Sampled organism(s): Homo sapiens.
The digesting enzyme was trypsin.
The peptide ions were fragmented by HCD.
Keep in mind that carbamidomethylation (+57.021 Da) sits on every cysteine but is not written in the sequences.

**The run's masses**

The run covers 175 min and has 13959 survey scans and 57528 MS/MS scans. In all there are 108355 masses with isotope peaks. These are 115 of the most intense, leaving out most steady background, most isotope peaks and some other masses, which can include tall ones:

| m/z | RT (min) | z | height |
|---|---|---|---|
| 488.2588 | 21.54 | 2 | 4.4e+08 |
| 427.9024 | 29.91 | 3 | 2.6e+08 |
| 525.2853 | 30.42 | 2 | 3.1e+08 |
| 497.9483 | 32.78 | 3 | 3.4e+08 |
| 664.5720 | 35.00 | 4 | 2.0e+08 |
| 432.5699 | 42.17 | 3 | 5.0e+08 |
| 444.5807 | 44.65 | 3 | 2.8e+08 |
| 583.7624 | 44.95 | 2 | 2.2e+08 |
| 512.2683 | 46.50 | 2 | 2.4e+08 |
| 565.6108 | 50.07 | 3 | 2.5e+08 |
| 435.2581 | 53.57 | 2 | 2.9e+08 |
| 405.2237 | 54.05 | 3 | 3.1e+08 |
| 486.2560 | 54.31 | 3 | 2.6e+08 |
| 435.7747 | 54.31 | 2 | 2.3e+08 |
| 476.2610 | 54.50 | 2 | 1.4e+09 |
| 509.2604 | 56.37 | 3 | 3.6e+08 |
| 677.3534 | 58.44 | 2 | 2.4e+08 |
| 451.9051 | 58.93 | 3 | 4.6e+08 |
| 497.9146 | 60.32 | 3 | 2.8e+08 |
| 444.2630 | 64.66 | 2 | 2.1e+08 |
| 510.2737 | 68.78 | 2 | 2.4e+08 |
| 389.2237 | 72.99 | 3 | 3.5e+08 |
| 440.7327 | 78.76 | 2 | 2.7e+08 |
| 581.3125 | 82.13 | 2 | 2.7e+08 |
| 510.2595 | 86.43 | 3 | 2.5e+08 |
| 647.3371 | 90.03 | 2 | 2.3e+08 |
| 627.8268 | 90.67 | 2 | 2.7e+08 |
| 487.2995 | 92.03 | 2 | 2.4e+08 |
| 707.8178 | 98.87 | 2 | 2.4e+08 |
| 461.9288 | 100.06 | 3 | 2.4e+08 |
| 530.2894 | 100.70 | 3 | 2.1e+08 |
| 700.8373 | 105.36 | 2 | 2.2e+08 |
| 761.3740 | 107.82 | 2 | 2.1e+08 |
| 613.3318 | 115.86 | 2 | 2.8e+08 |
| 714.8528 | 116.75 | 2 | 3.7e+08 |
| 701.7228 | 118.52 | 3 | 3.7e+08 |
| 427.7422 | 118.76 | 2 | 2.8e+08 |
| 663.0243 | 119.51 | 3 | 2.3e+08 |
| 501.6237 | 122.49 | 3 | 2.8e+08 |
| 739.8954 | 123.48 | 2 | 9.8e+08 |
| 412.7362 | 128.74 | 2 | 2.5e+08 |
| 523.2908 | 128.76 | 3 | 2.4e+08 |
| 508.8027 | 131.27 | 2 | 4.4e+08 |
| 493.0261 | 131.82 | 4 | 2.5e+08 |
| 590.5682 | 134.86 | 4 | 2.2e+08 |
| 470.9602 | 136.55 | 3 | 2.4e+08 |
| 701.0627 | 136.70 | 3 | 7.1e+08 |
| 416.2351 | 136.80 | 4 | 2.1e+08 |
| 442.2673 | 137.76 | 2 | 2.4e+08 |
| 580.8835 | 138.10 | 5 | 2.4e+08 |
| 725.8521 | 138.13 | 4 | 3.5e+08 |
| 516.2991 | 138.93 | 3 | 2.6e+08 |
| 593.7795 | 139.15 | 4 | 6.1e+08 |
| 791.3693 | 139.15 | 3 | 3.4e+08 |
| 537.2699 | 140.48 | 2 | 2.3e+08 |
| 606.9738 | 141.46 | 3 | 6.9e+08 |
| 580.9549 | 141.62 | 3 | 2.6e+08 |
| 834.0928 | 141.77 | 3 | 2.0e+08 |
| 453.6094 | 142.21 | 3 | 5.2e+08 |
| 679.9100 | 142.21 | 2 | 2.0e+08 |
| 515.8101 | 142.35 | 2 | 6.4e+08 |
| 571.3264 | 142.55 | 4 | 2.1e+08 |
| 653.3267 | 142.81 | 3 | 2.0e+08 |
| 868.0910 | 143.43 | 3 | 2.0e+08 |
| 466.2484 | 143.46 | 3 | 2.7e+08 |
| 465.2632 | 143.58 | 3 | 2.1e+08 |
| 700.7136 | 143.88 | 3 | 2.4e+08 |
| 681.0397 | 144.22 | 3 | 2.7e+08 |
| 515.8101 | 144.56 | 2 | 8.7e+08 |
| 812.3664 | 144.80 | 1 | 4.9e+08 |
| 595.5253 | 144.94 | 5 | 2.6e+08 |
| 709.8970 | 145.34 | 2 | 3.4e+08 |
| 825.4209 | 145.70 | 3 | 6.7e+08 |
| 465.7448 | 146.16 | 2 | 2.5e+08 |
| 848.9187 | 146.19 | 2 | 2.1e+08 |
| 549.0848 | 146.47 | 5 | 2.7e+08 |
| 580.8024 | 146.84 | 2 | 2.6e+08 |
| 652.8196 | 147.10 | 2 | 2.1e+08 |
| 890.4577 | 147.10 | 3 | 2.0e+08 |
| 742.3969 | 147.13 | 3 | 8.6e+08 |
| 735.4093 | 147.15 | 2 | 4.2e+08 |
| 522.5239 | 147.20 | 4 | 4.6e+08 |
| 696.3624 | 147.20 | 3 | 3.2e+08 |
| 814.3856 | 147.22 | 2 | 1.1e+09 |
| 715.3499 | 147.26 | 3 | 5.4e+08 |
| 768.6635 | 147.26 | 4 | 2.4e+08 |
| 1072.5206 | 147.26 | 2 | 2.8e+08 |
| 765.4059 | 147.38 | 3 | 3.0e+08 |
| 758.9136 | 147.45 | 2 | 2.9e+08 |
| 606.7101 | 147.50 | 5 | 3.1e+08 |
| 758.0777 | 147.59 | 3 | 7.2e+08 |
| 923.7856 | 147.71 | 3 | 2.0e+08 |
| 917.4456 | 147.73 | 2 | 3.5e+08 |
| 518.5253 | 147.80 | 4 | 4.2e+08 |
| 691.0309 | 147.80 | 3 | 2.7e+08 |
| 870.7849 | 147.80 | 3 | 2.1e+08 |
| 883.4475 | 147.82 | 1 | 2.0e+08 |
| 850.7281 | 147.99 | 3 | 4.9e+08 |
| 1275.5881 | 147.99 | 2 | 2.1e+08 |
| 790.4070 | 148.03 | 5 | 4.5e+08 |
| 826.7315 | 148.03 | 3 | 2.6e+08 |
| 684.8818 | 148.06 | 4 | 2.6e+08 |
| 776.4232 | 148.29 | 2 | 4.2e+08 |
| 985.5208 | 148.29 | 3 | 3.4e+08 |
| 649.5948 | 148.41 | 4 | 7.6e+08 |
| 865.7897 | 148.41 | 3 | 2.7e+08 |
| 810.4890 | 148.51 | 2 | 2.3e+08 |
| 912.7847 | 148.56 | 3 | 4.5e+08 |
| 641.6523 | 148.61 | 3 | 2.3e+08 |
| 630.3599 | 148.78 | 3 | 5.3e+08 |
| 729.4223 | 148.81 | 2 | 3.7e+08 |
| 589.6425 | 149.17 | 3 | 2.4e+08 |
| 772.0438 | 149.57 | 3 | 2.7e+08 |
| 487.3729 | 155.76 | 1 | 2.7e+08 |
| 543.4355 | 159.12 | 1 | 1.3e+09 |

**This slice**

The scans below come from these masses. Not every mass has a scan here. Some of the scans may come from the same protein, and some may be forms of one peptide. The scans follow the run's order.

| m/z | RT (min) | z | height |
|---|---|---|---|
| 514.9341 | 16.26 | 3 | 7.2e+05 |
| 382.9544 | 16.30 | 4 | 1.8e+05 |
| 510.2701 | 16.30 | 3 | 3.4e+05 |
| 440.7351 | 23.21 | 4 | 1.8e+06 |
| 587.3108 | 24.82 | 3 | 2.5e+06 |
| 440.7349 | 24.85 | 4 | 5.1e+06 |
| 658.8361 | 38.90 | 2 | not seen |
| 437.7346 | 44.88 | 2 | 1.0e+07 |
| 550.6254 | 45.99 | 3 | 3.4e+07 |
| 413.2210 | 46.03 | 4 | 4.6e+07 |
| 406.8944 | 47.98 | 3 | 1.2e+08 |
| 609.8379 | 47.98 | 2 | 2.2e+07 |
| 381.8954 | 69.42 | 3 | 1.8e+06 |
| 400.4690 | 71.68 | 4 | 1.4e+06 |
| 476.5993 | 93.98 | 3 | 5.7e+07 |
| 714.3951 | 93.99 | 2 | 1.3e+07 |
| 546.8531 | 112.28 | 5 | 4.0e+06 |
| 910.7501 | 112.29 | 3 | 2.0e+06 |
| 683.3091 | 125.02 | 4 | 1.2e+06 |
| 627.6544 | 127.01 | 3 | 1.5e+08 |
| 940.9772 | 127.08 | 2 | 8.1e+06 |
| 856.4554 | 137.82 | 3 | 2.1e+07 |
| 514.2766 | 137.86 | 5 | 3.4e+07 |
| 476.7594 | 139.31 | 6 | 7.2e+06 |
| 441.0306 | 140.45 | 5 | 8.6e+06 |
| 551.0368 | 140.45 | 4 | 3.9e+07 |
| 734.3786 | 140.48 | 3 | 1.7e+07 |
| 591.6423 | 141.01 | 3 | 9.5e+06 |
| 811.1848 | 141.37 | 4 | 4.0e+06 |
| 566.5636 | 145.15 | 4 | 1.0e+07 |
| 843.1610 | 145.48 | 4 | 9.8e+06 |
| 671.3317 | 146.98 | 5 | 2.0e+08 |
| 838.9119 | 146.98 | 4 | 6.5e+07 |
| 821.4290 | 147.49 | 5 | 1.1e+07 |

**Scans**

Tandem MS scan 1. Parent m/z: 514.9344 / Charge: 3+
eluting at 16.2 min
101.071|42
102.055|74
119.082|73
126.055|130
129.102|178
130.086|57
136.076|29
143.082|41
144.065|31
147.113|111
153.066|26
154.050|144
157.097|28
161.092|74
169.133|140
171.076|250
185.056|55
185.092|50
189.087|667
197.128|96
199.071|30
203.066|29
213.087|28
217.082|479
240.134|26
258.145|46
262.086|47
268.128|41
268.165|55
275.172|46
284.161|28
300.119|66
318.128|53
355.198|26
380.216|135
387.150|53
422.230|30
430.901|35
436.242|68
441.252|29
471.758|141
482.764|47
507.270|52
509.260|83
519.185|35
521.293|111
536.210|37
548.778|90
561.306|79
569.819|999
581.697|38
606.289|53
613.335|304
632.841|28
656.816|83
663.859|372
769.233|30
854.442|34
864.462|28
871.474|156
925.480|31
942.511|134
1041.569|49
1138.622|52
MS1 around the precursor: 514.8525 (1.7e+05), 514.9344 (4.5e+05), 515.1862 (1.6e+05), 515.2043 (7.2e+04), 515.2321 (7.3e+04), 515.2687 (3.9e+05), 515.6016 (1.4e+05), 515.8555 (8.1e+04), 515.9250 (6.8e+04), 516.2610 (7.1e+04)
First choice: SETSPVAPRAGSQQK
Est. probability: 0.99
Source protein: Rap guanine nucleotide exchange factor 2 (RAPGEF2, Q9Y4G8)
Annotation: {"147.11": "y1", "275.17": "y2", "871.47": "y8", "436.24": "y8^2", "942.51": "y9", "471.76": "y9^2", "521.29": "y10^2", "1138.62": "y11", "569.82": "y11^2", "613.34": "y12^2", "663.86": "y13^2", "217.08": "b2", "318.13": "b3", "925.48": "b9", "129.10": "y1-H2O", "130.09": "y1-NH3", "258.15": "y2-NH3", "854.44": "y8-NH3", "561.31": "y11-NH3^2", "199.07": "b2-H2O", "300.12": "b3-H2O", "387.15": "b4-H2O", "189.09": "a2", "509.26": "prec-NH3^3", "157.10": "int. SP-CO", "169.13": "int. PV-CO", "185.09": "int. SP", "197.13": "int. PV", "268.17": "int. PVA", "284.16": "int. SPV", "355.20": "int. SPVA", "101.07": "immonium Q", "102.06": "immonium E"}

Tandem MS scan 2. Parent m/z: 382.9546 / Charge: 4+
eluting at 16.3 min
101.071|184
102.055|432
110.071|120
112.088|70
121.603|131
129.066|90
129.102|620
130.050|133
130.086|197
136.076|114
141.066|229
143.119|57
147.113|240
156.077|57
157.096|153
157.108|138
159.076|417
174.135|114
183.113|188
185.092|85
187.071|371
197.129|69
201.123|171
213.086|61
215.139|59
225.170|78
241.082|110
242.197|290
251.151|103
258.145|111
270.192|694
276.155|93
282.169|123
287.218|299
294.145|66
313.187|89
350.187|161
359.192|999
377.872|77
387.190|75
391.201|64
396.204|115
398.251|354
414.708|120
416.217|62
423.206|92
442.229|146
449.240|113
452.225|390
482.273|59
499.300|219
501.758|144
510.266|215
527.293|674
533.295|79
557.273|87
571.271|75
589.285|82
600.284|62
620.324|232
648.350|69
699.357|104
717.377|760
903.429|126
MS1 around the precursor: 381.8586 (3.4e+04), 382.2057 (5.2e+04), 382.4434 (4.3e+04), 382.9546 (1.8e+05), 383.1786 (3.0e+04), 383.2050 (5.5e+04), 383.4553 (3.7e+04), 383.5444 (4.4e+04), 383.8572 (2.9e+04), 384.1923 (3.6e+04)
First choice: RIQEVGEPSKEEK
Est. probability: 0.99
Source protein: Translocation protein SEC62 (SEC62, Q99442)
Annotation: {"147.11": "y1", "276.16": "y2", "533.30": "y4", "620.32": "y5", "717.38": "y6", "359.19": "y6^2", "452.23": "y8^2", "501.76": "y9^2", "270.19": "b2", "398.25": "b3", "527.29": "b4", "129.10": "y1-H2O", "130.09": "y1-NH3", "258.15": "y2-H2O", "387.19": "y3-H2O", "350.19": "y6-H2O^2", "414.71": "y7-H2O^2", "557.27": "y10-H2O^2", "510.27": "b4-NH3", "242.20": "a2", "499.30": "a4", "157.10": "int. VG", "159.08": "int. GE-CO", "185.09": "int. PS", "187.07": "int. GE", "313.19": "int. PSK", "442.23": "int. EPSK", "571.27": "int. PSKEE", "101.07": "immonium Q", "102.06": "immonium E", "112.09": "immonium R-NH3"}

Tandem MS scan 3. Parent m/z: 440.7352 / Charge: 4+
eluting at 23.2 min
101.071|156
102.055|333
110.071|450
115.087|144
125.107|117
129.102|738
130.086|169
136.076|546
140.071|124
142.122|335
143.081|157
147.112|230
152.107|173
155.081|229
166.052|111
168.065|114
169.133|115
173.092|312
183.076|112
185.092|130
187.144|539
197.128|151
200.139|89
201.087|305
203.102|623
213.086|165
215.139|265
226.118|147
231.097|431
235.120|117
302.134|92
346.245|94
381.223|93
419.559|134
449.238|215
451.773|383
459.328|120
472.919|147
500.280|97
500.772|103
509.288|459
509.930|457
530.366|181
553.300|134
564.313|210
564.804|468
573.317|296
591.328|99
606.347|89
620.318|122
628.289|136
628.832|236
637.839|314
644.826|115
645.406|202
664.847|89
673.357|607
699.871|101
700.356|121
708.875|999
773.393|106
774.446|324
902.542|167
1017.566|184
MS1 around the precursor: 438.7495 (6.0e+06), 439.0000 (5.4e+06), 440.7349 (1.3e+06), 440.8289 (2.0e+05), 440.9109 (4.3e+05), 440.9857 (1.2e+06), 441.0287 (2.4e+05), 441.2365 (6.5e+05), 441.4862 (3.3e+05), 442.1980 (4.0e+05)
First choice: LTEAAEQN[+0.9840]KEAIRSAK
Est. probability: 0.99
Source protein: Neurofilament medium polypeptide (NEFM, P07197)
Annotation: {"147.11": "y1", "645.41": "y6", "774.45": "y7", "902.54": "y8", "451.77": "y8^2", "1017.57": "y9", "509.29": "y9^2", "573.32": "y10^2", "637.84": "y11^2", "673.36": "y12^2", "449.24": "y12^3", "708.88": "y13^2", "472.92": "y13^3", "773.39": "y14^2", "215.14": "b2", "129.10": "y1-H2O", "130.09": "y1-NH3", "200.14": "y2-H2O", "500.28": "y9-H2O^2", "500.77": "y9-NH3^2", "564.31": "y10-H2O^2", "564.80": "y10-NH3^2", "628.83": "y11-H2O^2", "664.85": "y12-NH3^2", "699.87": "y13-H2O^2", "700.36": "y13-NH3^2", "197.13": "b2-H2O", "187.14": "a2", "115.09": "int. AA-CO", "143.08": "int. AA", "173.09": "int. EA-CO", "183.08": "int. EA-H2O", "201.09": "int. EA", "203.10": "int. TE-CO", "213.09": "int. TE-H2O", "231.10": "int. TE", "302.13": "int. TEA", "101.07": "immonium Q", "102.06": "immonium E"}

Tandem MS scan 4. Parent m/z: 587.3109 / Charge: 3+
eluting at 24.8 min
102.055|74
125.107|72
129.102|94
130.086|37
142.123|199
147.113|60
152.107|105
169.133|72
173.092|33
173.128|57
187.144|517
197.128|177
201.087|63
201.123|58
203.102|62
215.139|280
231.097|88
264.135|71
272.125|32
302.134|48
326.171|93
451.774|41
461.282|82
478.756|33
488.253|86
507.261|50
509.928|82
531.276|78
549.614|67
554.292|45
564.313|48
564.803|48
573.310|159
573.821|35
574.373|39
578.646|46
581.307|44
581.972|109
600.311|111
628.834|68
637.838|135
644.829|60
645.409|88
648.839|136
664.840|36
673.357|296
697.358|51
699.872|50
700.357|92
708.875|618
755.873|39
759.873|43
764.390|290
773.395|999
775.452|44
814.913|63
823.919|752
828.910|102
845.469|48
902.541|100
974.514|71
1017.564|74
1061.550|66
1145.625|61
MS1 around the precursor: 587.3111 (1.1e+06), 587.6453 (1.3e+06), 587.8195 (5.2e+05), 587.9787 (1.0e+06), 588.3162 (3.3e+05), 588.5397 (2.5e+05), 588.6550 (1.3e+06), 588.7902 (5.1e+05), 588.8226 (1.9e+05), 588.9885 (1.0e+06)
Same neutral mass as scan 3, at another charge, but 2 min later. Recurring here: scan 3's y6, y8, y8^2, y9, y11^2, y12^2, y13^2 and y14^2.
First choice: LTEAAEQN[+0.9840]KEAIRSAK
Est. probability: 0.98
Source protein: Neurofilament medium polypeptide (NEFM, P07197)
Annotation: {"147.11": "y1", "461.28": "y4", "645.41": "y6", "902.54": "y8", "451.77": "y8^2", "1017.56": "y9", "1145.63": "y10", "637.84": "y11^2", "673.36": "y12^2", "708.88": "y13^2", "773.40": "y14^2", "823.92": "y15^2", "549.61": "y15^3", "215.14": "b2", "129.10": "y1-H2O", "130.09": "y1-NH3", "201.12": "y2-NH3", "564.31": "y10-H2O^2", "564.80": "y10-NH3^2", "628.83": "y11-H2O^2", "664.84": "y12-NH3^2", "699.87": "y13-H2O^2", "700.36": "y13-NH3^2", "764.39": "y14-H2O^2", "814.91": "y15-H2O^2", "197.13": "b2-H2O", "326.17": "b3-H2O", "187.14": "a2", "581.31": "prec-H2O^3", "173.09": "int. EA-CO", "201.09": "int. EA", "203.10": "int. TE-CO", "231.10": "int. TE", "272.13": "int. EAA", "302.13": "int. TEA", "102.06": "immonium E"}

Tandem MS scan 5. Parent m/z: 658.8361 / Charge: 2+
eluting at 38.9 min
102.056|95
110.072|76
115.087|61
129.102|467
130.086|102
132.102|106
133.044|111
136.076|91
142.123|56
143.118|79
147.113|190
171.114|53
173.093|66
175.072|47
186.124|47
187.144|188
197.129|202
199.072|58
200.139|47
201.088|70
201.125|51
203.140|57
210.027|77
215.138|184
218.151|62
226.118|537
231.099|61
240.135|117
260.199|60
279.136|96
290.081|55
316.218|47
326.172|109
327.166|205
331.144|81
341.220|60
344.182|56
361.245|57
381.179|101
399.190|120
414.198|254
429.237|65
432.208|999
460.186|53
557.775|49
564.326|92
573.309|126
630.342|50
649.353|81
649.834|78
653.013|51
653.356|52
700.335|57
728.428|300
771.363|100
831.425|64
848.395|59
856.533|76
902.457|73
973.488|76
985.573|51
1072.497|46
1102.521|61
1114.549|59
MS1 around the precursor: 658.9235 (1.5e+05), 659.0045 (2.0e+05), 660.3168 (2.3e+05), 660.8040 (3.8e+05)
First choice: LTEAAEQNKEAI
Est. probability: 0.99
Source protein: Neurofilament medium polypeptide (NEFM, P07197)
Annotation: {"132.10": "y1", "203.14": "y2", "831.43": "y7", "902.46": "y8", "973.49": "y9", "1102.52": "y10", "215.14": "b2", "344.18": "b3", "1114.55": "b10", "557.78": "b10^2", "197.13": "b2-H2O", "326.17": "b3-H2O", "187.14": "a2", "649.83": "prec-H2O^2", "102.06": "immonium E"}

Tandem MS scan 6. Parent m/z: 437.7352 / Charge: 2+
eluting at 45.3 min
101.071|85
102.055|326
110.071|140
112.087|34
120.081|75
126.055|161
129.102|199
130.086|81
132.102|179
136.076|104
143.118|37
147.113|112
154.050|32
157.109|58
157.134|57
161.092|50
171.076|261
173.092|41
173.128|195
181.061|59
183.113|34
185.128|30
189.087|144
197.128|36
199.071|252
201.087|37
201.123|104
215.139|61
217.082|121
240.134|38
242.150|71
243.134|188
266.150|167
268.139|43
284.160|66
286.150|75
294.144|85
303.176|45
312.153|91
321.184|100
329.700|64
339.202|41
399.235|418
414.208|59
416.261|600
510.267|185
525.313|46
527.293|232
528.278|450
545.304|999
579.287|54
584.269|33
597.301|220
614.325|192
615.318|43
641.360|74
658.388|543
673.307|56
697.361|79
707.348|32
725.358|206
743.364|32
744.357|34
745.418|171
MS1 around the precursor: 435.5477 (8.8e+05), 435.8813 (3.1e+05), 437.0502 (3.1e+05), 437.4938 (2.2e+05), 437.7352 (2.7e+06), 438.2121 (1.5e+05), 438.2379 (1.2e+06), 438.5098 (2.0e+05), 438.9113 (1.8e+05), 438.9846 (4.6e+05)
First choice: ESLERQL
Est. probability: 0.50
Not ruled out: ESLERQI (prob. 0.50)
Leucine and isoleucine cannot be told apart here.
Source protein: Neurofilament medium polypeptide (NEFM, P07197) (or a close relative)
Annotation, assuming the first: {"132.10": "y1", "416.26": "y3", "545.30": "y4", "658.39": "y5", "329.70": "y5^2", "745.42": "y6", "217.08": "b2", "743.36": "b6", "242.15": "y2-H2O", "243.13": "y2-NH3", "399.24": "y3-NH3", "527.29": "y4-H2O", "528.28": "y4-NH3", "641.36": "y5-NH3", "321.18": "y5-NH3^2", "199.07": "b2-H2O", "312.15": "b3-H2O", "597.30": "b5-H2O", "725.36": "b6-H2O", "102.06": "a1", "189.09": "a2", "173.13": "int. SL-CO", "183.11": "int. SL-H2O", "201.12": "int. SL", "268.14": "int. ER-H2O", "286.15": "int. ER", "414.21": "int. ERQ", "101.07": "immonium Q", "112.09": "immonium R-NH3"}

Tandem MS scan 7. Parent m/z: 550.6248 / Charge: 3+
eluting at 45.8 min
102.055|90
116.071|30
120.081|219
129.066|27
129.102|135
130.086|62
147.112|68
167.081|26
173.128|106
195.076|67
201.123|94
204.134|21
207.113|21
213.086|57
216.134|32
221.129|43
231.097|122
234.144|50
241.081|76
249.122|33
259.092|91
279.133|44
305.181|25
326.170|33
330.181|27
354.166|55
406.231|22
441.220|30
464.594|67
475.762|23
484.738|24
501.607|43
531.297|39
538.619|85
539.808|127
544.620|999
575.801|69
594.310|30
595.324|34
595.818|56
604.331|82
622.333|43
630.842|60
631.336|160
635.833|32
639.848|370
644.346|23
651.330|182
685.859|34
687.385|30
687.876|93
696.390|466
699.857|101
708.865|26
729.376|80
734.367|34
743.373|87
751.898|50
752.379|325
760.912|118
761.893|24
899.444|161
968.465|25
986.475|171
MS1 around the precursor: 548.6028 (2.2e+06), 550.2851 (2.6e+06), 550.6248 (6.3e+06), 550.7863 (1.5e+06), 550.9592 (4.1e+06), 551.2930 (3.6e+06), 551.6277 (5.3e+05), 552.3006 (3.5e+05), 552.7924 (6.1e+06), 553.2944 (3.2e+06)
First choice: EEIAEYRRQLQSK
Est. probability: 0.99
Source protein: Neurofilament medium polypeptide (NEFM, P07197)
Annotation: {"147.11": "y1", "234.14": "y2", "539.81": "y8^2", "604.33": "y9^2", "639.85": "y10^2", "696.39": "y11^2", "464.59": "y11^3", "760.91": "y12^2", "259.09": "b2", "708.87": "b11^2", "752.38": "b12^2", "129.10": "y1-H2O", "130.09": "y1-NH3", "216.13": "y2-H2O", "531.30": "y8-NH3^2", "595.32": "y9-H2O^2", "595.82": "y9-NH3^2", "630.84": "y10-H2O^2", "631.34": "y10-NH3^2", "687.39": "y11-H2O^2", "687.88": "y11-NH3^2", "241.08": "b2-H2O", "354.17": "b3-H2O", "635.83": "b10-H2O^2", "699.86": "b11-H2O^2", "743.37": "b12-H2O^2", "102.06": "a1", "231.10": "a2", "544.62": "prec-H2O^3"}
Probable second peptide in the scan: ISFTGSTTTGK [z=2] - b2 201.12, y2 204.13, y3 305.18, y4 406.23, y6 594.31, y7 651.33, y9 899.44, y10 986.48

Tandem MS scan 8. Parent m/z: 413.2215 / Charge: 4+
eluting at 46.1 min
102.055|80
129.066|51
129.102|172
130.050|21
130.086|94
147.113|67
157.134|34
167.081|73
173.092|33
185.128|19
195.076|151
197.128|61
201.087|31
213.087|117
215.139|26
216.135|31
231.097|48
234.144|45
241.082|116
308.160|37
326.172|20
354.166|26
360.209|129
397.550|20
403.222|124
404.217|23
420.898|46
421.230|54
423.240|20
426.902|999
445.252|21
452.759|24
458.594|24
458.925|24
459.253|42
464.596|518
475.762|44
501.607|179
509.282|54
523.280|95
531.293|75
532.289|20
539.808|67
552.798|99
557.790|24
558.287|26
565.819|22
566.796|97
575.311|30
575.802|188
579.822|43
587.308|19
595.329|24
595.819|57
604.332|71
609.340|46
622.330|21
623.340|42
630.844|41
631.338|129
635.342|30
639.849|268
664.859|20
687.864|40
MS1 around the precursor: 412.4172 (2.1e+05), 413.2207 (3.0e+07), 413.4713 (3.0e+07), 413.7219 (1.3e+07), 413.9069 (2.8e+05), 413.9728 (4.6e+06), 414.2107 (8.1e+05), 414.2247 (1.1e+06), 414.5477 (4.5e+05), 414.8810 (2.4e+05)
The same neutral mass as scan 7, in a different charge state and at about the same time. Recurring here: scan 7's y1, y2, y8^2, y9^2, y10^2 and y11^3.
First choice: EEIAEYRRQLQSK
Est. probability: 0.98
Source protein: Neurofilament medium polypeptide (NEFM, P07197)
Annotation: {"147.11": "y1", "234.14": "y2", "539.81": "y8^2", "360.21": "y8^3", "604.33": "y9^2", "403.22": "y9^3", "639.85": "y10^2", "426.90": "y10^3", "464.60": "y11^3", "129.10": "y1-H2O", "130.09": "y1-NH3", "216.14": "y2-H2O", "173.09": "y3-NH3^2", "531.29": "y8-NH3^2", "595.33": "y9-H2O^2", "595.82": "y9-NH3^2", "630.84": "y10-H2O^2", "631.34": "y10-NH3^2", "241.08": "b2-H2O", "354.17": "b3-H2O", "102.06": "a1", "231.10": "a2", "157.13": "int. IA-CO", "185.13": "int. IA", "201.09": "int. AE"}

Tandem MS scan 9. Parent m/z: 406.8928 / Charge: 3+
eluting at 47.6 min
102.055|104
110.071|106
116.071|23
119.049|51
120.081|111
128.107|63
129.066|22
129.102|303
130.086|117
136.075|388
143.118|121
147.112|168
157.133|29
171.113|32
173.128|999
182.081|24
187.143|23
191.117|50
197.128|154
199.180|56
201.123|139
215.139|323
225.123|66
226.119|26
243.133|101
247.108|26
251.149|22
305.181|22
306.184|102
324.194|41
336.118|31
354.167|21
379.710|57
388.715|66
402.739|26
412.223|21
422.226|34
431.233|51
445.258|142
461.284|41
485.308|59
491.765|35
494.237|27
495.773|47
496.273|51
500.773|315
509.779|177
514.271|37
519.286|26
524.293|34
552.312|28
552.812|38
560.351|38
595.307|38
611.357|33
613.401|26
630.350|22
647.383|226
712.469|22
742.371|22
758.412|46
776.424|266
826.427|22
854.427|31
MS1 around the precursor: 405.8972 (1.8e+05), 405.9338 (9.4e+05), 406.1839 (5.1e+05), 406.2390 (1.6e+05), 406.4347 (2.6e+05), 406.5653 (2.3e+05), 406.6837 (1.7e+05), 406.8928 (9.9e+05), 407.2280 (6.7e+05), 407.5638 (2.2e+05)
First choice: SIELESVRGTK
Est. probability: 0.99
Source protein: Neurofilament medium polypeptide (NEFM, P07197)
Annotation: {"147.11": "y1", "305.18": "y3", "461.28": "y4", "560.35": "y5", "647.38": "y6", "324.19": "y6^2", "776.42": "y7", "388.72": "y7^2", "445.26": "y8^2", "509.78": "y9^2", "201.12": "b2", "129.10": "y1-H2O", "130.09": "y1-NH3", "116.07": "y2-NH3^2", "630.35": "y6-NH3", "758.41": "y7-H2O", "379.71": "y7-H2O^2", "500.77": "y9-H2O^2", "173.13": "a2", "215.14": "int. IE-CO", "225.12": "int. IE-H2O", "243.13": "int. IE", "102.06": "immonium E"}

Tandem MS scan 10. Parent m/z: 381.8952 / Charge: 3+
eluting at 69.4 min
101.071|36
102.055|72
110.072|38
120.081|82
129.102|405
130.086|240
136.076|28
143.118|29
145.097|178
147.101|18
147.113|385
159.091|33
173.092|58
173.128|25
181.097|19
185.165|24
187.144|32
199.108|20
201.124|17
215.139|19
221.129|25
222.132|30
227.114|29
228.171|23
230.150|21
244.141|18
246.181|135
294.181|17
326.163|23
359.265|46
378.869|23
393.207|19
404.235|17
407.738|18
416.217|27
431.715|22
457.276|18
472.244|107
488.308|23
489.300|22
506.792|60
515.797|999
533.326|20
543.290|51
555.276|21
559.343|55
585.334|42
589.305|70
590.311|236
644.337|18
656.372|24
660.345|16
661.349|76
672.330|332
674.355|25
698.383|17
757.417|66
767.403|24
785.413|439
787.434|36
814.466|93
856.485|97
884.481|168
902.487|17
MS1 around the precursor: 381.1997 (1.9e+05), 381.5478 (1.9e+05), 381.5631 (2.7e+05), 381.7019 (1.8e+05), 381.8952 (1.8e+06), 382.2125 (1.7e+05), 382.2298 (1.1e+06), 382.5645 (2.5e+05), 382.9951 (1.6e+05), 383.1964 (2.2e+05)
First choice: ISRLDAELVK
Est. probability: 0.99
Source protein: Charged multivesicular body protein 5 (CHMP5, Q9NZZ3)
Annotation: {"147.11": "y1", "246.18": "y2", "359.27": "y3", "488.31": "y4", "559.34": "y5", "515.80": "y9^2", "201.12": "b2", "585.33": "b5", "656.37": "b6", "785.41": "b7", "393.21": "b7^2", "129.10": "y1-H2O", "130.09": "y1-NH3", "228.17": "y2-H2O", "506.79": "y9-H2O^2", "767.40": "b7-H2O", "173.13": "a2", "757.42": "a7", "244.14": "int. SR", "102.06": "immonium E"}

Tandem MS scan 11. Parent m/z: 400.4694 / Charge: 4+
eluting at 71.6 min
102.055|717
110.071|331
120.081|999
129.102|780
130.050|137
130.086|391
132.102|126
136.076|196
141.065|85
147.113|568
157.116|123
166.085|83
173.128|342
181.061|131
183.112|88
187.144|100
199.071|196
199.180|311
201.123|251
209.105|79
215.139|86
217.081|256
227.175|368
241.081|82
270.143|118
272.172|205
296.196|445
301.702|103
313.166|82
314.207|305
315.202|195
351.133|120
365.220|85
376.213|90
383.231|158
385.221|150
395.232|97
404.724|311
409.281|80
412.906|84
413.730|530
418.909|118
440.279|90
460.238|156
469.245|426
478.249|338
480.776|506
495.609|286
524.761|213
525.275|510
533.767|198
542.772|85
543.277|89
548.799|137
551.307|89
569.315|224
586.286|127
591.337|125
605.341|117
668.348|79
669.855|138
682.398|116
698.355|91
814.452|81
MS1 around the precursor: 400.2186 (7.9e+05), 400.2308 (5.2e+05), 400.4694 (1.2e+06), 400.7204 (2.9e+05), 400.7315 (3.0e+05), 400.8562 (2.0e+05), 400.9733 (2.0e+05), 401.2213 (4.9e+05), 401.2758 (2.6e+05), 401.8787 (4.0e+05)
First choice: ILSLSEEGSLERHK selected as M+1
Est. probability: 0.99
Source protein: Rap guanine nucleotide exchange factor 2 (RAPGEF2, Q9Y4G8)
Annotation: {"147.11": "y1", "569.32": "y4", "682.40": "y5", "385.22": "y6^2", "413.73": "y7^2", "478.25": "y8^2", "542.77": "y9^2", "586.29": "y10^2", "227.18": "b2", "314.21": "b3", "129.10": "y1-H2O", "130.09": "y1-NH3", "551.31": "y4-H2O", "376.21": "y6-H2O^2", "404.72": "y7-H2O^2", "469.25": "y8-H2O^2", "533.77": "y9-H2O^2", "296.20": "b3-H2O", "409.28": "b4-H2O", "199.18": "a2", "102.06": "immonium E", "110.07": "immonium H", "543.28": "y9^2 isotope"}

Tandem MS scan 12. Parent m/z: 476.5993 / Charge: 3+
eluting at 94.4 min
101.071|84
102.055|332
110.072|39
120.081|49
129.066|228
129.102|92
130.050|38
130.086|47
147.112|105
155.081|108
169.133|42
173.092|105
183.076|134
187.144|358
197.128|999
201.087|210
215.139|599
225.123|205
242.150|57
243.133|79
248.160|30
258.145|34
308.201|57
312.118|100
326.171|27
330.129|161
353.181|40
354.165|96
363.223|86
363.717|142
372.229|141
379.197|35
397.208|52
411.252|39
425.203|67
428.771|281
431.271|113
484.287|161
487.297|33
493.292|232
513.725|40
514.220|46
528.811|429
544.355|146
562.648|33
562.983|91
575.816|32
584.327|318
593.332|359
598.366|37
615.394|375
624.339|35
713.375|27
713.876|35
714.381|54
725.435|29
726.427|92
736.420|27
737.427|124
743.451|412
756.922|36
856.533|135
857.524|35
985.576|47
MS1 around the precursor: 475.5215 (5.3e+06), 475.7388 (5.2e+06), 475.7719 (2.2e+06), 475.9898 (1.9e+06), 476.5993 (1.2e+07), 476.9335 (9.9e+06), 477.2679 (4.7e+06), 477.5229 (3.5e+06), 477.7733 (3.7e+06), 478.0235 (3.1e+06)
First choice: EIEAEIQALRQK
Est. probability: 0.99
Source protein: Neurofilament medium polypeptide (NEFM, P07197)
Annotation: {"147.11": "y1", "431.27": "y3", "544.36": "y4", "615.39": "y5", "308.20": "y5^2", "743.45": "y6", "372.23": "y6^2", "856.53": "y7", "428.77": "y7^2", "985.58": "y8", "493.29": "y8^2", "528.81": "y9^2", "593.33": "y10^2", "243.13": "b2", "129.10": "y1-H2O", "130.09": "y1-NH3", "258.15": "y2-NH3", "598.37": "y5-NH3", "726.43": "y6-NH3", "363.72": "y6-NH3^2", "484.29": "y8-H2O^2", "584.33": "y10-H2O^2", "225.12": "b2-H2O", "354.17": "b3-H2O", "425.20": "b4-H2O", "102.06": "a1", "215.14": "a2", "173.09": "int. EA-CO", "183.08": "int. EA-H2O", "201.09": "int. EA", "242.15": "int. IQ", "312.12": "int. EAE-H2O", "330.13": "int. EAE", "101.07": "immonium Q"}

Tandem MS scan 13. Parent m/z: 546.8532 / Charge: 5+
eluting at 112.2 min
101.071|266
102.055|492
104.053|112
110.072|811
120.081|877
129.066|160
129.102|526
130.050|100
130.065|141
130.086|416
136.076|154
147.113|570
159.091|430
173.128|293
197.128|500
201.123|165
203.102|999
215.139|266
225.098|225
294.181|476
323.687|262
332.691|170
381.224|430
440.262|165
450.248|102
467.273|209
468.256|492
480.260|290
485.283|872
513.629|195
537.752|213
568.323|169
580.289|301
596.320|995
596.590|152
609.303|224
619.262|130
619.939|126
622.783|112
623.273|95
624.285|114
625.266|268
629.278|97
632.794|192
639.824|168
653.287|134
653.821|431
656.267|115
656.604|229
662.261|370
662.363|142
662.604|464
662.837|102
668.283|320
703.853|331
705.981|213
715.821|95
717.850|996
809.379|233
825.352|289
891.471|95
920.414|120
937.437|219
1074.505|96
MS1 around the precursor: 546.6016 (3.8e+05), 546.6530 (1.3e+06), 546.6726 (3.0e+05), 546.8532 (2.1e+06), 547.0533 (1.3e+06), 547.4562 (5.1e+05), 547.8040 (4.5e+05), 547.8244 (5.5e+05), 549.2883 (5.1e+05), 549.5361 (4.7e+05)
First choice: EIRSQLESHSDQNMHQAEEWFK selected as M+1
Est. probability: 0.99
Source protein: Neurofilament medium polypeptide (NEFM, P07197)
Annotation: {"147.11": "y1", "294.18": "y2", "480.26": "y3", "609.30": "y4", "809.38": "y6", "937.44": "y7", "1074.51": "y8", "537.75": "y8^2", "825.35": "y13^2", "625.27": "y15^3", "668.28": "y16^3", "705.98": "y17^3", "129.10": "y1-H2O", "130.09": "y1-NH3", "920.41": "y7-NH3", "381.22": "b3-H2O", "468.26": "b4-H2O", "596.32": "b5-H2O", "632.79": "b11-H2O^2", "102.06": "a1", "215.14": "a2", "225.10": "int. SH", "485.28": "int. IRSQ", "101.07": "immonium Q", "104.05": "immonium M", "110.07": "immonium H", "120.08": "immonium F", "159.09": "immonium W"}

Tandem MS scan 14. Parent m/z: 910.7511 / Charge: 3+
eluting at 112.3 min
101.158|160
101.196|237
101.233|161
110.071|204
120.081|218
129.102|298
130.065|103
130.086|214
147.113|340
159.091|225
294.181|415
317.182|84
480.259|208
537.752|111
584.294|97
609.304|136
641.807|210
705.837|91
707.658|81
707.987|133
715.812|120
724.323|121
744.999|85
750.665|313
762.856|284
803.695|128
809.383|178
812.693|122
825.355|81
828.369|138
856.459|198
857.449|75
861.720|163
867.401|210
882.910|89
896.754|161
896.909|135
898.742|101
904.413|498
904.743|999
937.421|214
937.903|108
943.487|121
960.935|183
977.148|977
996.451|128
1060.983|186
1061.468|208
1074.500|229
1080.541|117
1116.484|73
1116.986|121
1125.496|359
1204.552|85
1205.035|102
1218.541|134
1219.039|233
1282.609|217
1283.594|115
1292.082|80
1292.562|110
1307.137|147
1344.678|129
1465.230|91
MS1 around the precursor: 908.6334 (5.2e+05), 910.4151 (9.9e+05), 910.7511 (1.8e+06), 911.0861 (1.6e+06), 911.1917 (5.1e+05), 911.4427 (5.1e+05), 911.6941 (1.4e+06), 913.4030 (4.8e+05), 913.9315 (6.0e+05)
First choice: EIRSQLESHSDQNMHQAEEWFK selected as M+1
Est. probability: 0.99
Source protein: Neurofilament medium polypeptide (NEFM, P07197)
Annotation: {"147.11": "y1", "294.18": "y2", "480.26": "y3", "609.30": "y4", "809.38": "y6", "1074.50": "y8", "537.75": "y8^2", "724.32": "y11^2", "825.36": "y13^2", "867.40": "y21^3", "856.46": "b7", "943.49": "b8", "1080.54": "b9", "584.29": "b10^2", "1282.61": "b11", "641.81": "b11^2", "705.84": "b12^2", "762.86": "b13^2", "828.37": "b14^2", "896.91": "b15^2", "960.94": "b16^2", "996.45": "b17^2", "1060.98": "b18^2", "1125.50": "b19^2", "1218.54": "b20^2", "1292.08": "b21^2", "129.10": "y1-H2O", "130.09": "y1-NH3", "715.81": "y11-NH3^2", "1116.48": "b19-H2O^2", "1116.99": "b19-NH3^2", "904.41": "prec-H2O^3", "904.74": "prec-NH3^3", "110.07": "immonium H", "120.08": "immonium F", "159.09": "immonium W", "1219.04": "b20^2 isotope"}

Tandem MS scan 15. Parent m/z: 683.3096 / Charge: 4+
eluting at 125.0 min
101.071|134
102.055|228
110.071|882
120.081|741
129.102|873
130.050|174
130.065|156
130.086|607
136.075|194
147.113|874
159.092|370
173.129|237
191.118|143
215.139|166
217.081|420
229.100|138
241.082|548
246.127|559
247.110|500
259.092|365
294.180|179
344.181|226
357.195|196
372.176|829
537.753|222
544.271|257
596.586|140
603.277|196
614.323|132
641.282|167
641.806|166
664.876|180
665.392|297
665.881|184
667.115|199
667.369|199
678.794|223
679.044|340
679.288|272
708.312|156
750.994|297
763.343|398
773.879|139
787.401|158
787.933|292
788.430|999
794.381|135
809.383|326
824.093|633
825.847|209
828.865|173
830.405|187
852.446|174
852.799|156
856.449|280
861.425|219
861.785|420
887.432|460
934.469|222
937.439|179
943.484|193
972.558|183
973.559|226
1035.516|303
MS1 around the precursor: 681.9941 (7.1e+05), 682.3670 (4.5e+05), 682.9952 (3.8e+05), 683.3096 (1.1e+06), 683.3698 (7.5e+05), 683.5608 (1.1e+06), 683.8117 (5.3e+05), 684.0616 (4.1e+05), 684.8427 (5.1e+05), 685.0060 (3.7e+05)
First choice: EIRSQLESHSDQN[+0.9840]MHQAEEWFK
Est. probability: 0.90
Not ruled out: EIRSQLESHSDQ[+0.9840]NMHQAEEWFK (prob. 0.10)
The doubt is over which residue is modified.
Source protein: Neurofilament medium polypeptide (NEFM, P07197)
Annotation, assuming the first: {"147.11": "y1", "294.18": "y2", "809.38": "y6", "937.44": "y7", "537.75": "y8^2", "603.28": "y9^2", "825.85": "y13^2", "596.59": "y14^3", "614.32": "b5", "856.45": "b7", "943.48": "b8", "641.81": "b11^2", "763.34": "b13^2", "828.87": "b14^2", "641.28": "b16^3", "750.99": "b19^3", "129.10": "y1-H2O", "130.09": "y1-NH3", "191.12": "b3-H2O^2", "102.06": "a1", "215.14": "a2", "679.04": "prec-NH3^4", "101.07": "immonium Q", "110.07": "immonium H", "120.08": "immonium F", "159.09": "immonium W"}

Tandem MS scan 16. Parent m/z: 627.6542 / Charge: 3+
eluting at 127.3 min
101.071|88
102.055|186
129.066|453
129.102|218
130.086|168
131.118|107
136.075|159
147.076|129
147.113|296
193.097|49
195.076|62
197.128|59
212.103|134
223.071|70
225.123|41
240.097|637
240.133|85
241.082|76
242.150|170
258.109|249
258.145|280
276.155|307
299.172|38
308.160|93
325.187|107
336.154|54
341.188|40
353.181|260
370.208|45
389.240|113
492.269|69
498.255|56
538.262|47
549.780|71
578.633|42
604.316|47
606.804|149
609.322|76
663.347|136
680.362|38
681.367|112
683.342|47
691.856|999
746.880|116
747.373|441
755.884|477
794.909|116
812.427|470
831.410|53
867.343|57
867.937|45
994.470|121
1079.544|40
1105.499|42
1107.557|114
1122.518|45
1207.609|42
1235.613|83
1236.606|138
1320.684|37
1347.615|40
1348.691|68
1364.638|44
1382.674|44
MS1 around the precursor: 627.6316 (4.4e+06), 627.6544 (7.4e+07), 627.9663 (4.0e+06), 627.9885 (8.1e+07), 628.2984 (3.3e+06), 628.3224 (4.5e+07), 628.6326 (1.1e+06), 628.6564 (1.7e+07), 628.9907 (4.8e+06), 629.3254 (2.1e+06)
First choice: EQLQGLNDRFAGYIEK
Est. probability: 0.99
Source protein: Neurofilament medium polypeptide (NEFM, P07197)
Annotation: {"147.11": "y1", "276.16": "y2", "389.24": "y3", "609.32": "y5", "680.36": "y6", "492.27": "y8^2", "549.78": "y9^2", "606.80": "y10^2", "663.35": "y11^2", "691.86": "y12^2", "755.88": "y13^2", "812.43": "y14^2", "258.11": "b2", "129.10": "y1-H2O", "130.09": "y1-NH3", "258.15": "y2-H2O", "683.34": "y12-NH3^2", "746.88": "y13-H2O^2", "747.37": "y13-NH3^2", "240.10": "b2-H2O", "241.08": "b2-NH3", "353.18": "b3-H2O", "538.26": "b5-H2O", "102.06": "a1", "129.07": "int. AG", "242.15": "int. QL", "299.17": "int. LQG", "370.21": "int. QLQ", "101.07": "immonium Q", "136.08": "immonium Y"}

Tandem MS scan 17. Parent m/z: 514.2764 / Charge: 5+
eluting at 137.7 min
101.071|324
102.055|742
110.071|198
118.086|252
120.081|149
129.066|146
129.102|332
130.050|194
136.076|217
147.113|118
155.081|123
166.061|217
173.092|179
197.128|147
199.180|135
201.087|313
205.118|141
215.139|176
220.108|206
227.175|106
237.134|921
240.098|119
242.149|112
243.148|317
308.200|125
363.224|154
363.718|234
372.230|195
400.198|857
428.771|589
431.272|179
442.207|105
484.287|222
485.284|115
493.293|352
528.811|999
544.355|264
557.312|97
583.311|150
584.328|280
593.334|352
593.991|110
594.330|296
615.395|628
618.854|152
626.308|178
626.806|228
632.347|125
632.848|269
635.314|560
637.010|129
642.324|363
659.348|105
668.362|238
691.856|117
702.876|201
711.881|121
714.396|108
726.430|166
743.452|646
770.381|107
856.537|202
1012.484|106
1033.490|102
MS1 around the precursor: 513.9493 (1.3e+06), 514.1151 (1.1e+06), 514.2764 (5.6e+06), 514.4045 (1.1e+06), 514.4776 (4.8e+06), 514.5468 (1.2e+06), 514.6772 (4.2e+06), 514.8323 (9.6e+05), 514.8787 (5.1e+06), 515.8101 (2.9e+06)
Compared with scan 12, the neutral mass is about 1139.57 Da heavier. Shared peaks include that scan's y5^2, y6, y6^2, y7, y7^2, y8^2, y9^2 and y10^2.
First choice: VHYLEQQNKEIEAEIQALRQK
Est. probability: 0.99
Source protein: Neurofilament medium polypeptide (NEFM, P07197)
Annotation: {"147.11": "y1", "431.27": "y3", "544.36": "y4", "615.40": "y5", "308.20": "y5^2", "743.45": "y6", "372.23": "y6^2", "856.54": "y7", "428.77": "y7^2", "493.29": "y8^2", "528.81": "y9^2", "593.33": "y10^2", "714.40": "y12^2", "557.31": "y14^3", "237.13": "b2", "400.20": "b3", "642.32": "b5", "770.38": "b6", "1012.48": "b8", "635.31": "b10^2", "691.86": "b11^2", "129.10": "y1-H2O", "726.43": "y6-NH3", "363.72": "y6-NH3^2", "484.29": "y8-H2O^2", "584.33": "y10-H2O^2", "626.31": "b10-H2O^2", "626.81": "b10-NH3^2", "173.09": "int. EA-CO", "201.09": "int. EA", "242.15": "int. IQ", "101.07": "immonium Q", "102.06": "immonium E", "110.07": "immonium H", "136.08": "immonium Y"}

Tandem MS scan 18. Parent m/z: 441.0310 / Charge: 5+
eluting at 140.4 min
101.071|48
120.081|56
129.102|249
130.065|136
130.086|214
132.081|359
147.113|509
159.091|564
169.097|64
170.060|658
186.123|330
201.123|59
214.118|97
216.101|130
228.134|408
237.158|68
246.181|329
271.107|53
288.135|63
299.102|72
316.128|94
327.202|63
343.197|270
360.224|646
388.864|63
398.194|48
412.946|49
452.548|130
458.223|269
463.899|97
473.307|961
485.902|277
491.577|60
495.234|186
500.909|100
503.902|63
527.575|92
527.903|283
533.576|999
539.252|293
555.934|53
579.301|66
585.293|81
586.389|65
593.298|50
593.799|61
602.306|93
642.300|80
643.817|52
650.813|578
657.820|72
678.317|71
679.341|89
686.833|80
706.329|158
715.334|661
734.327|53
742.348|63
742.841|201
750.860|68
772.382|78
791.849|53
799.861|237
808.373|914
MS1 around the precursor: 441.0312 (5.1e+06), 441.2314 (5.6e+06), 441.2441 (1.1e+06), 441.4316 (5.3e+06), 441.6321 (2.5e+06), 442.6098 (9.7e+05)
First choice: WEMARHLREYQDLLNVK
Est. probability: 0.99
Source protein: Neurofilament medium polypeptide (NEFM, P07197)
Annotation: {"147.11": "y1", "246.18": "y2", "360.22": "y3", "473.31": "y4", "237.16": "y4^2", "586.39": "y5", "316.13": "b2", "686.83": "b10^2", "458.22": "b10^3", "750.86": "b11^2", "500.91": "b11^3", "808.37": "b12^2", "539.25": "b12^3", "129.10": "y1-H2O", "130.09": "y1-NH3", "343.20": "y3-NH3", "678.32": "b10-NH3^2", "742.35": "b11-NH3^2", "799.86": "b12-NH3^2", "288.14": "a2", "186.12": "int. NV-CO", "214.12": "int. NV", "228.13": "int. LN", "327.20": "int. LNV", "101.07": "immonium Q", "159.09": "immonium W"}

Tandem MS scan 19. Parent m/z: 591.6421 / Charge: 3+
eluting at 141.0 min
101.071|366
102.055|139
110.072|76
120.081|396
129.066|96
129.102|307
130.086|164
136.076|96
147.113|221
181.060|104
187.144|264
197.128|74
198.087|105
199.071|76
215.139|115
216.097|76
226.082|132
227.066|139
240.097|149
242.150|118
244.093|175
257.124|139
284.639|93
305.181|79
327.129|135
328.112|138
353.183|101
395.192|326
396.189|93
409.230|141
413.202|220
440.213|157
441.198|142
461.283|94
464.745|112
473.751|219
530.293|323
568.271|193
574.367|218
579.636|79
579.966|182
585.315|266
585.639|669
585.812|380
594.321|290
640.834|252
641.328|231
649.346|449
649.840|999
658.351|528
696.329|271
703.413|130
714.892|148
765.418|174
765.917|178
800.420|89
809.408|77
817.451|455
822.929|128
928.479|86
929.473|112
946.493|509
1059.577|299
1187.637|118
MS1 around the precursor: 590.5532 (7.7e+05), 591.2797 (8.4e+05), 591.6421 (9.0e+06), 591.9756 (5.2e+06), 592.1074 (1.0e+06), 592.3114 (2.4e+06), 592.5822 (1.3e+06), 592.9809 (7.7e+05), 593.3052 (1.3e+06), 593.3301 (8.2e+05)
First choice: QDTIQQLENELRGTK
Est. probability: 0.99
Source protein: Neurofilament medium polypeptide (NEFM, P07197)
Annotation: {"147.11": "y1", "305.18": "y3", "461.28": "y4", "574.37": "y5", "703.41": "y6", "817.45": "y7", "409.23": "y7^2", "946.49": "y8", "473.75": "y8^2", "1059.58": "y9", "530.29": "y9^2", "1187.64": "y10", "594.32": "y10^2", "658.35": "y11^2", "714.89": "y12^2", "765.42": "y13^2", "822.93": "y14^2", "244.09": "b2", "129.10": "y1-H2O", "130.09": "y1-NH3", "800.42": "y7-NH3", "928.48": "y8-H2O", "929.47": "y8-NH3", "464.75": "y8-H2O^2", "585.32": "y10-H2O^2", "585.81": "y10-NH3^2", "649.35": "y11-H2O^2", "649.84": "y11-NH3^2", "226.08": "b2-H2O", "227.07": "b2-NH3", "327.13": "b3-H2O", "328.11": "b3-NH3", "440.21": "b4-H2O", "441.20": "b4-NH3", "568.27": "b5-H2O", "696.33": "b6-H2O", "809.41": "b7-H2O", "101.07": "a1", "216.10": "a2", "585.64": "prec-H2O^3", "187.14": "int. TI-CO", "197.13": "int. TI-H2O", "215.14": "int. TI", "242.15": "int. IQ", "257.12": "int. QQ", "102.06": "immonium E", "765.92": "y13^2 isotope"}

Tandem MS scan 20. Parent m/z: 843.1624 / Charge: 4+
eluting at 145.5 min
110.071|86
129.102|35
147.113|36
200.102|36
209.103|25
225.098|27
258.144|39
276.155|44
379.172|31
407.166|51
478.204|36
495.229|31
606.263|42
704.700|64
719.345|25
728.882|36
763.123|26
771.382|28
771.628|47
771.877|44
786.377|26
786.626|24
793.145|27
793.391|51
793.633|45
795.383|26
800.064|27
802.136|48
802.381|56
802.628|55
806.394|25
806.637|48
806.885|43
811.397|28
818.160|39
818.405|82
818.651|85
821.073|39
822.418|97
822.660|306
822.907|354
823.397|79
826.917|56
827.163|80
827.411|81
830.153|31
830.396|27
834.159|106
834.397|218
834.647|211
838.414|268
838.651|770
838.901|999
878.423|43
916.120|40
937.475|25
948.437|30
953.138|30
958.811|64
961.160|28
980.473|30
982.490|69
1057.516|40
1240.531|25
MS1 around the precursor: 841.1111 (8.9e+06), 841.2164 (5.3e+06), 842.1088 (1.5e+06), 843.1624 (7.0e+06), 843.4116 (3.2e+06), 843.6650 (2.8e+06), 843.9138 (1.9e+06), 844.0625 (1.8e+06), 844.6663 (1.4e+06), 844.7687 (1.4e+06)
First choice: QASHAQLGDAYDQEIRELRATLEM[+15.9949]VNHEK selected as M+1
Est. probability: 0.90
Source protein: Neurofilament medium polypeptide (NEFM, P07197)
Annotation: {"147.11": "y1", "276.16": "y2", "728.88": "y12^2", "704.70": "y17^3", "821.07": "y20^3", "878.42": "y22^3", "916.12": "y23^3", "958.81": "y24^3", "982.49": "y25^3", "771.38": "y26^4", "200.10": "b2", "495.23": "b5", "793.39": "b8", "129.10": "y1-H2O", "258.14": "y2-H2O", "407.17": "b4-NH3", "478.20": "b5-NH3", "606.26": "b6-NH3", "719.35": "b7-NH3", "1240.53": "b12-NH3", "948.44": "b17-NH3^2", "826.92": "prec-CH4SO^4", "838.41": "prec-H2O^4", "838.65": "prec-NH3^4", "110.07": "immonium H", "771.63": "y26^4 isotope", "771.88": "y26^4 2nd isotope", "827.16": "prec-CH4SO^4 isotope", "827.41": "prec-CH4SO^4 2nd isotope", "838.90": "prec-NH3^4 isotope"}

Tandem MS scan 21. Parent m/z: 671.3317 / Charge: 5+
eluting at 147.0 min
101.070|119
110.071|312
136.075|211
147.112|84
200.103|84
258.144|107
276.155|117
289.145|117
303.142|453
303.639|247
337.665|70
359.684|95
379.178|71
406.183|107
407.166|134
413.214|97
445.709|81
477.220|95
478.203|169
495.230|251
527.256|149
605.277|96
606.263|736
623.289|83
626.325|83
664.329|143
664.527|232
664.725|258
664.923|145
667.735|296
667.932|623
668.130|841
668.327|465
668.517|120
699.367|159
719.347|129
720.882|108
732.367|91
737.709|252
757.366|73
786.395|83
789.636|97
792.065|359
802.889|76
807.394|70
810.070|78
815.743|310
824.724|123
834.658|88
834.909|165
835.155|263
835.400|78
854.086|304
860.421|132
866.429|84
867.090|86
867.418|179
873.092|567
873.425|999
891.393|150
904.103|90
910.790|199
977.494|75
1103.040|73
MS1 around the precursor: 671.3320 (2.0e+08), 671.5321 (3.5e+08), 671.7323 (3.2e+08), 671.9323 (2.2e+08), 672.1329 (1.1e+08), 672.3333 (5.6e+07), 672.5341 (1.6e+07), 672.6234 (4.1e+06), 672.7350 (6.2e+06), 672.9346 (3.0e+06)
First choice: QASHAQLGDAYDQEIRELRATLEMVNHEK
Est. probability: 0.99
Source protein: Neurofilament medium polypeptide (NEFM, P07197)
Annotation: {"147.11": "y1", "276.16": "y2", "413.21": "y3", "527.26": "y4", "626.33": "y5", "757.37": "y6", "720.88": "y12^2", "699.37": "y17^3", "737.71": "y18^3", "792.07": "y19^3", "815.74": "y20^3", "854.09": "y21^3", "873.09": "y22^3", "910.79": "y23^3", "200.10": "b2", "495.23": "b5", "623.29": "b6", "258.14": "y2-H2O", "406.18": "b4-H2O", "407.17": "b4-NH3", "477.22": "b5-H2O", "478.20": "b5-NH3", "605.28": "b6-H2O", "606.26": "b6-NH3", "303.14": "b6-H2O^2", "719.35": "b7-NH3", "359.68": "b7-H2O^2", "891.39": "b9-NH3", "445.71": "b9-H2O^2", "101.07": "a1", "667.74": "prec-H2O^5", "667.93": "prec-NH3^5", "110.07": "immonium H", "136.08": "immonium Y", "668.13": "prec-NH3^5 isotope", "668.33": "prec-NH3^5 2nd isotope", "873.43": "y22^3 isotope"}

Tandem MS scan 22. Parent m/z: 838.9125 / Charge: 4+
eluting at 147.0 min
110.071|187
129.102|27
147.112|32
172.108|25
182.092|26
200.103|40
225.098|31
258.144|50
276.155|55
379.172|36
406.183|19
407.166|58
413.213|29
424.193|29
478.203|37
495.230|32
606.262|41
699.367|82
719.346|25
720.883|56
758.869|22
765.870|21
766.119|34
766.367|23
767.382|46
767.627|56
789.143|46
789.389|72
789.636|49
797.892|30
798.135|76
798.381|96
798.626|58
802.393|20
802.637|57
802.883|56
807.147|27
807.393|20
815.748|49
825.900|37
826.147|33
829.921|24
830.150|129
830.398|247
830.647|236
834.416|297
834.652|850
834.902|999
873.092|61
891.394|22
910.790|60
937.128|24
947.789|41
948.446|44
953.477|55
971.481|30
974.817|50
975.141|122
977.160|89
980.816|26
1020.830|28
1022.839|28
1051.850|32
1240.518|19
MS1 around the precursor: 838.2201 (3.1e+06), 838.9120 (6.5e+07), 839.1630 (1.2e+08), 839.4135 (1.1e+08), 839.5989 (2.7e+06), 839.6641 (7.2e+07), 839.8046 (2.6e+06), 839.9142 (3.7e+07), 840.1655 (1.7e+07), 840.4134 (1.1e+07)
Same neutral mass as scan 21, in a different charge state and at about the same time. Recurring here: scan 21's y1, y2, y3, y12^2, y17^3, y20^3, y22^3 and y23^3.
First choice: QASHAQLGDAYDQEIRELRATLEMVNHEK
Est. probability: 0.90
Source protein: Neurofilament medium polypeptide (NEFM, P07197)
Annotation: {"147.11": "y1", "276.16": "y2", "413.21": "y3", "720.88": "y12^2", "699.37": "y17^3", "815.75": "y20^3", "873.09": "y22^3", "910.79": "y23^3", "953.48": "y24^3", "977.16": "y25^3", "1022.84": "y26^3", "767.38": "y26^4", "1051.85": "y27^3", "789.14": "y27^4", "200.10": "b2", "424.19": "b4", "495.23": "b5", "980.82": "b26^3", "129.10": "y1-H2O", "258.14": "y2-H2O", "182.09": "b2-H2O", "406.18": "b4-H2O", "407.17": "b4-NH3", "478.20": "b5-NH3", "606.26": "b6-NH3", "719.35": "b7-NH3", "891.39": "b9-NH3", "1240.52": "b12-NH3", "172.11": "a2", "834.42": "prec-H2O^4", "834.65": "prec-NH3^4", "225.10": "int. SH", "110.07": "immonium H", "767.63": "y26^4 isotope", "789.39": "y27^4 isotope", "789.64": "y27^4 2nd isotope", "834.90": "prec-NH3^4 isotope"}

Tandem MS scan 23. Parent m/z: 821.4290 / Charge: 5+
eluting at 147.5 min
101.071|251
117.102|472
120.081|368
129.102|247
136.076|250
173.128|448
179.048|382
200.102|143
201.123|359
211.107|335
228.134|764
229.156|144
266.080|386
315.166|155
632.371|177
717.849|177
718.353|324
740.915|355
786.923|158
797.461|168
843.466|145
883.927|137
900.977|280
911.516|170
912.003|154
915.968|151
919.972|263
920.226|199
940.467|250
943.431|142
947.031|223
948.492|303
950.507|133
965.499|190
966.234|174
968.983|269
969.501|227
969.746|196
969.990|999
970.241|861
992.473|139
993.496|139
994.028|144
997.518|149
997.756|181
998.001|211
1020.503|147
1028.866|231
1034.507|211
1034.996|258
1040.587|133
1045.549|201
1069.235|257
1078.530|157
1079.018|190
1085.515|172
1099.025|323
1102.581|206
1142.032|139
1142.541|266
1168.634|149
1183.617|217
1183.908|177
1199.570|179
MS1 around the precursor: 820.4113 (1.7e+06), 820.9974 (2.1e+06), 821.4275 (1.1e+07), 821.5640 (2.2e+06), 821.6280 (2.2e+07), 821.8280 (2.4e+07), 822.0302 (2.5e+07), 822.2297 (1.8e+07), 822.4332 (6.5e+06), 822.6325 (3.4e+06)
First choice: VQSLQDEVAFLRSNHEEEVADLLAQIQASHITVERK
Est. probability: 0.90
Source protein: Neurofilament medium polypeptide (NEFM, P07197)
Annotation: {"632.37": "y5", "1040.59": "y9", "1168.63": "y10", "740.92": "y13^2", "797.46": "y14^2", "911.52": "y16^2", "947.03": "y17^2", "228.13": "b2", "315.17": "b3", "129.10": "y1-H2O", "211.11": "b2-NH3", "101.07": "immonium Q", "120.08": "immonium F"}

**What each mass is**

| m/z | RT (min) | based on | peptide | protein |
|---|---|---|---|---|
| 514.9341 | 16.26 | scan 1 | SETSPVAPRAGSQQK | RAPGEF2 |
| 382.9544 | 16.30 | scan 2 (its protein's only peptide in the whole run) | RIQEVGEPSKEEK | SEC62 (rests on one peptide) |
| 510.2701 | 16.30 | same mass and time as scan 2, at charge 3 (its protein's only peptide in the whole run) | RIQEVGEPSKEEK | SEC62 (rests on one peptide) |
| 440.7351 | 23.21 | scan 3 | LTEAAEQN[+0.9840]KEAIRSAK | NEFM |
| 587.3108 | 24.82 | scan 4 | LTEAAEQN[+0.9840]KEAIRSAK | NEFM |
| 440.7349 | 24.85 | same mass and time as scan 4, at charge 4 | LTEAAEQN[+0.9840]KEAIRSAK | NEFM |
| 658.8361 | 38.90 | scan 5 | LTEAAEQNKEAI | NEFM |
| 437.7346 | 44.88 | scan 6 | ESLERQL (I or L uncertain) | NEFM (or a close relative) |
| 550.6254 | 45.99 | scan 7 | EEIAEYRRQLQSK | NEFM |
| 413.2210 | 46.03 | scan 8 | EEIAEYRRQLQSK | NEFM |
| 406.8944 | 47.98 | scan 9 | SIELESVRGTK | NEFM |
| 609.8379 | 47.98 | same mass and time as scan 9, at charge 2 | SIELESVRGTK | NEFM |
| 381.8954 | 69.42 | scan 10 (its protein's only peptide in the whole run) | ISRLDAELVK | CHMP5 (rests on one peptide) |
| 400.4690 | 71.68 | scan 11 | ILSLSEEGSLERHK selected as M+1 | RAPGEF2 |
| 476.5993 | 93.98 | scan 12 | EIEAEIQALRQK | NEFM |
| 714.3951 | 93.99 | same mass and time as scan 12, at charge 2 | EIEAEIQALRQK | NEFM |
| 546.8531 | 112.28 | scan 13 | EIRSQLESHSDQNMHQAEEWFK selected as M+1 | NEFM |
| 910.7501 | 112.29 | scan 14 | EIRSQLESHSDQNMHQAEEWFK selected as M+1 | NEFM |
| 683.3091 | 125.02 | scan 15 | EIRSQLESHSDQN[+0.9840]MHQAEEWFK (site uncertain) | NEFM |
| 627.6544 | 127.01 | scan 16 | EQLQGLNDRFAGYIEK | NEFM |
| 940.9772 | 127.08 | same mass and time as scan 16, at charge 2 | EQLQGLNDRFAGYIEK | NEFM |
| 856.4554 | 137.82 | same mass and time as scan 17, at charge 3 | VHYLEQQNKEIEAEIQALRQK | NEFM |
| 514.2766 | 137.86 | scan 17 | VHYLEQQNKEIEAEIQALRQK | NEFM |
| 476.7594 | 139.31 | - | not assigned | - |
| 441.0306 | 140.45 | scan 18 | WEMARHLREYQDLLNVK | NEFM |
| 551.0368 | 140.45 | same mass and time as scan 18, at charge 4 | WEMARHLREYQDLLNVK | NEFM |
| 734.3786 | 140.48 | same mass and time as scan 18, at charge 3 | WEMARHLREYQDLLNVK | NEFM |
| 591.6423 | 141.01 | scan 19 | QDTIQQLENELRGTK | NEFM |
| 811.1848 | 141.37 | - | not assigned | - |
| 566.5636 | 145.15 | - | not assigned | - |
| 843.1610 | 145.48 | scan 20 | QASHAQLGDAYDQEIRELRATLEM[+15.9949]VNHEK selected as M+1 | NEFM |
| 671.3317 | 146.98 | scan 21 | QASHAQLGDAYDQEIRELRATLEMVNHEK | NEFM |
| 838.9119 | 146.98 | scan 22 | QASHAQLGDAYDQEIRELRATLEMVNHEK | NEFM |
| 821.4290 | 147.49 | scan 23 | VQSLQDEVAFLRSNHEEEVADLLAQIQASHITVERK | NEFM |

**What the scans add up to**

- Scans 1 and 11: 2 peptides of Rap guanine nucleotide exchange factor 2 (RAPGEF2, Q9Y4G8). These scans cover residues 1019-1033 and 1087-1100 of its 1499 residues.
- Scans 3, 4, 5, 6, 7, 8, 9, 12, 13, 14, 15, 16, 17, 18, 19, 20, 21, 22 and 23: 13 peptides of Neurofilament medium polypeptide (NEFM, P07197). These scans cover residues 103-168, 224-259, 272-293, 299-345 and 360-391 of its 916 residues. 1 of the peptides could also come from a close relative.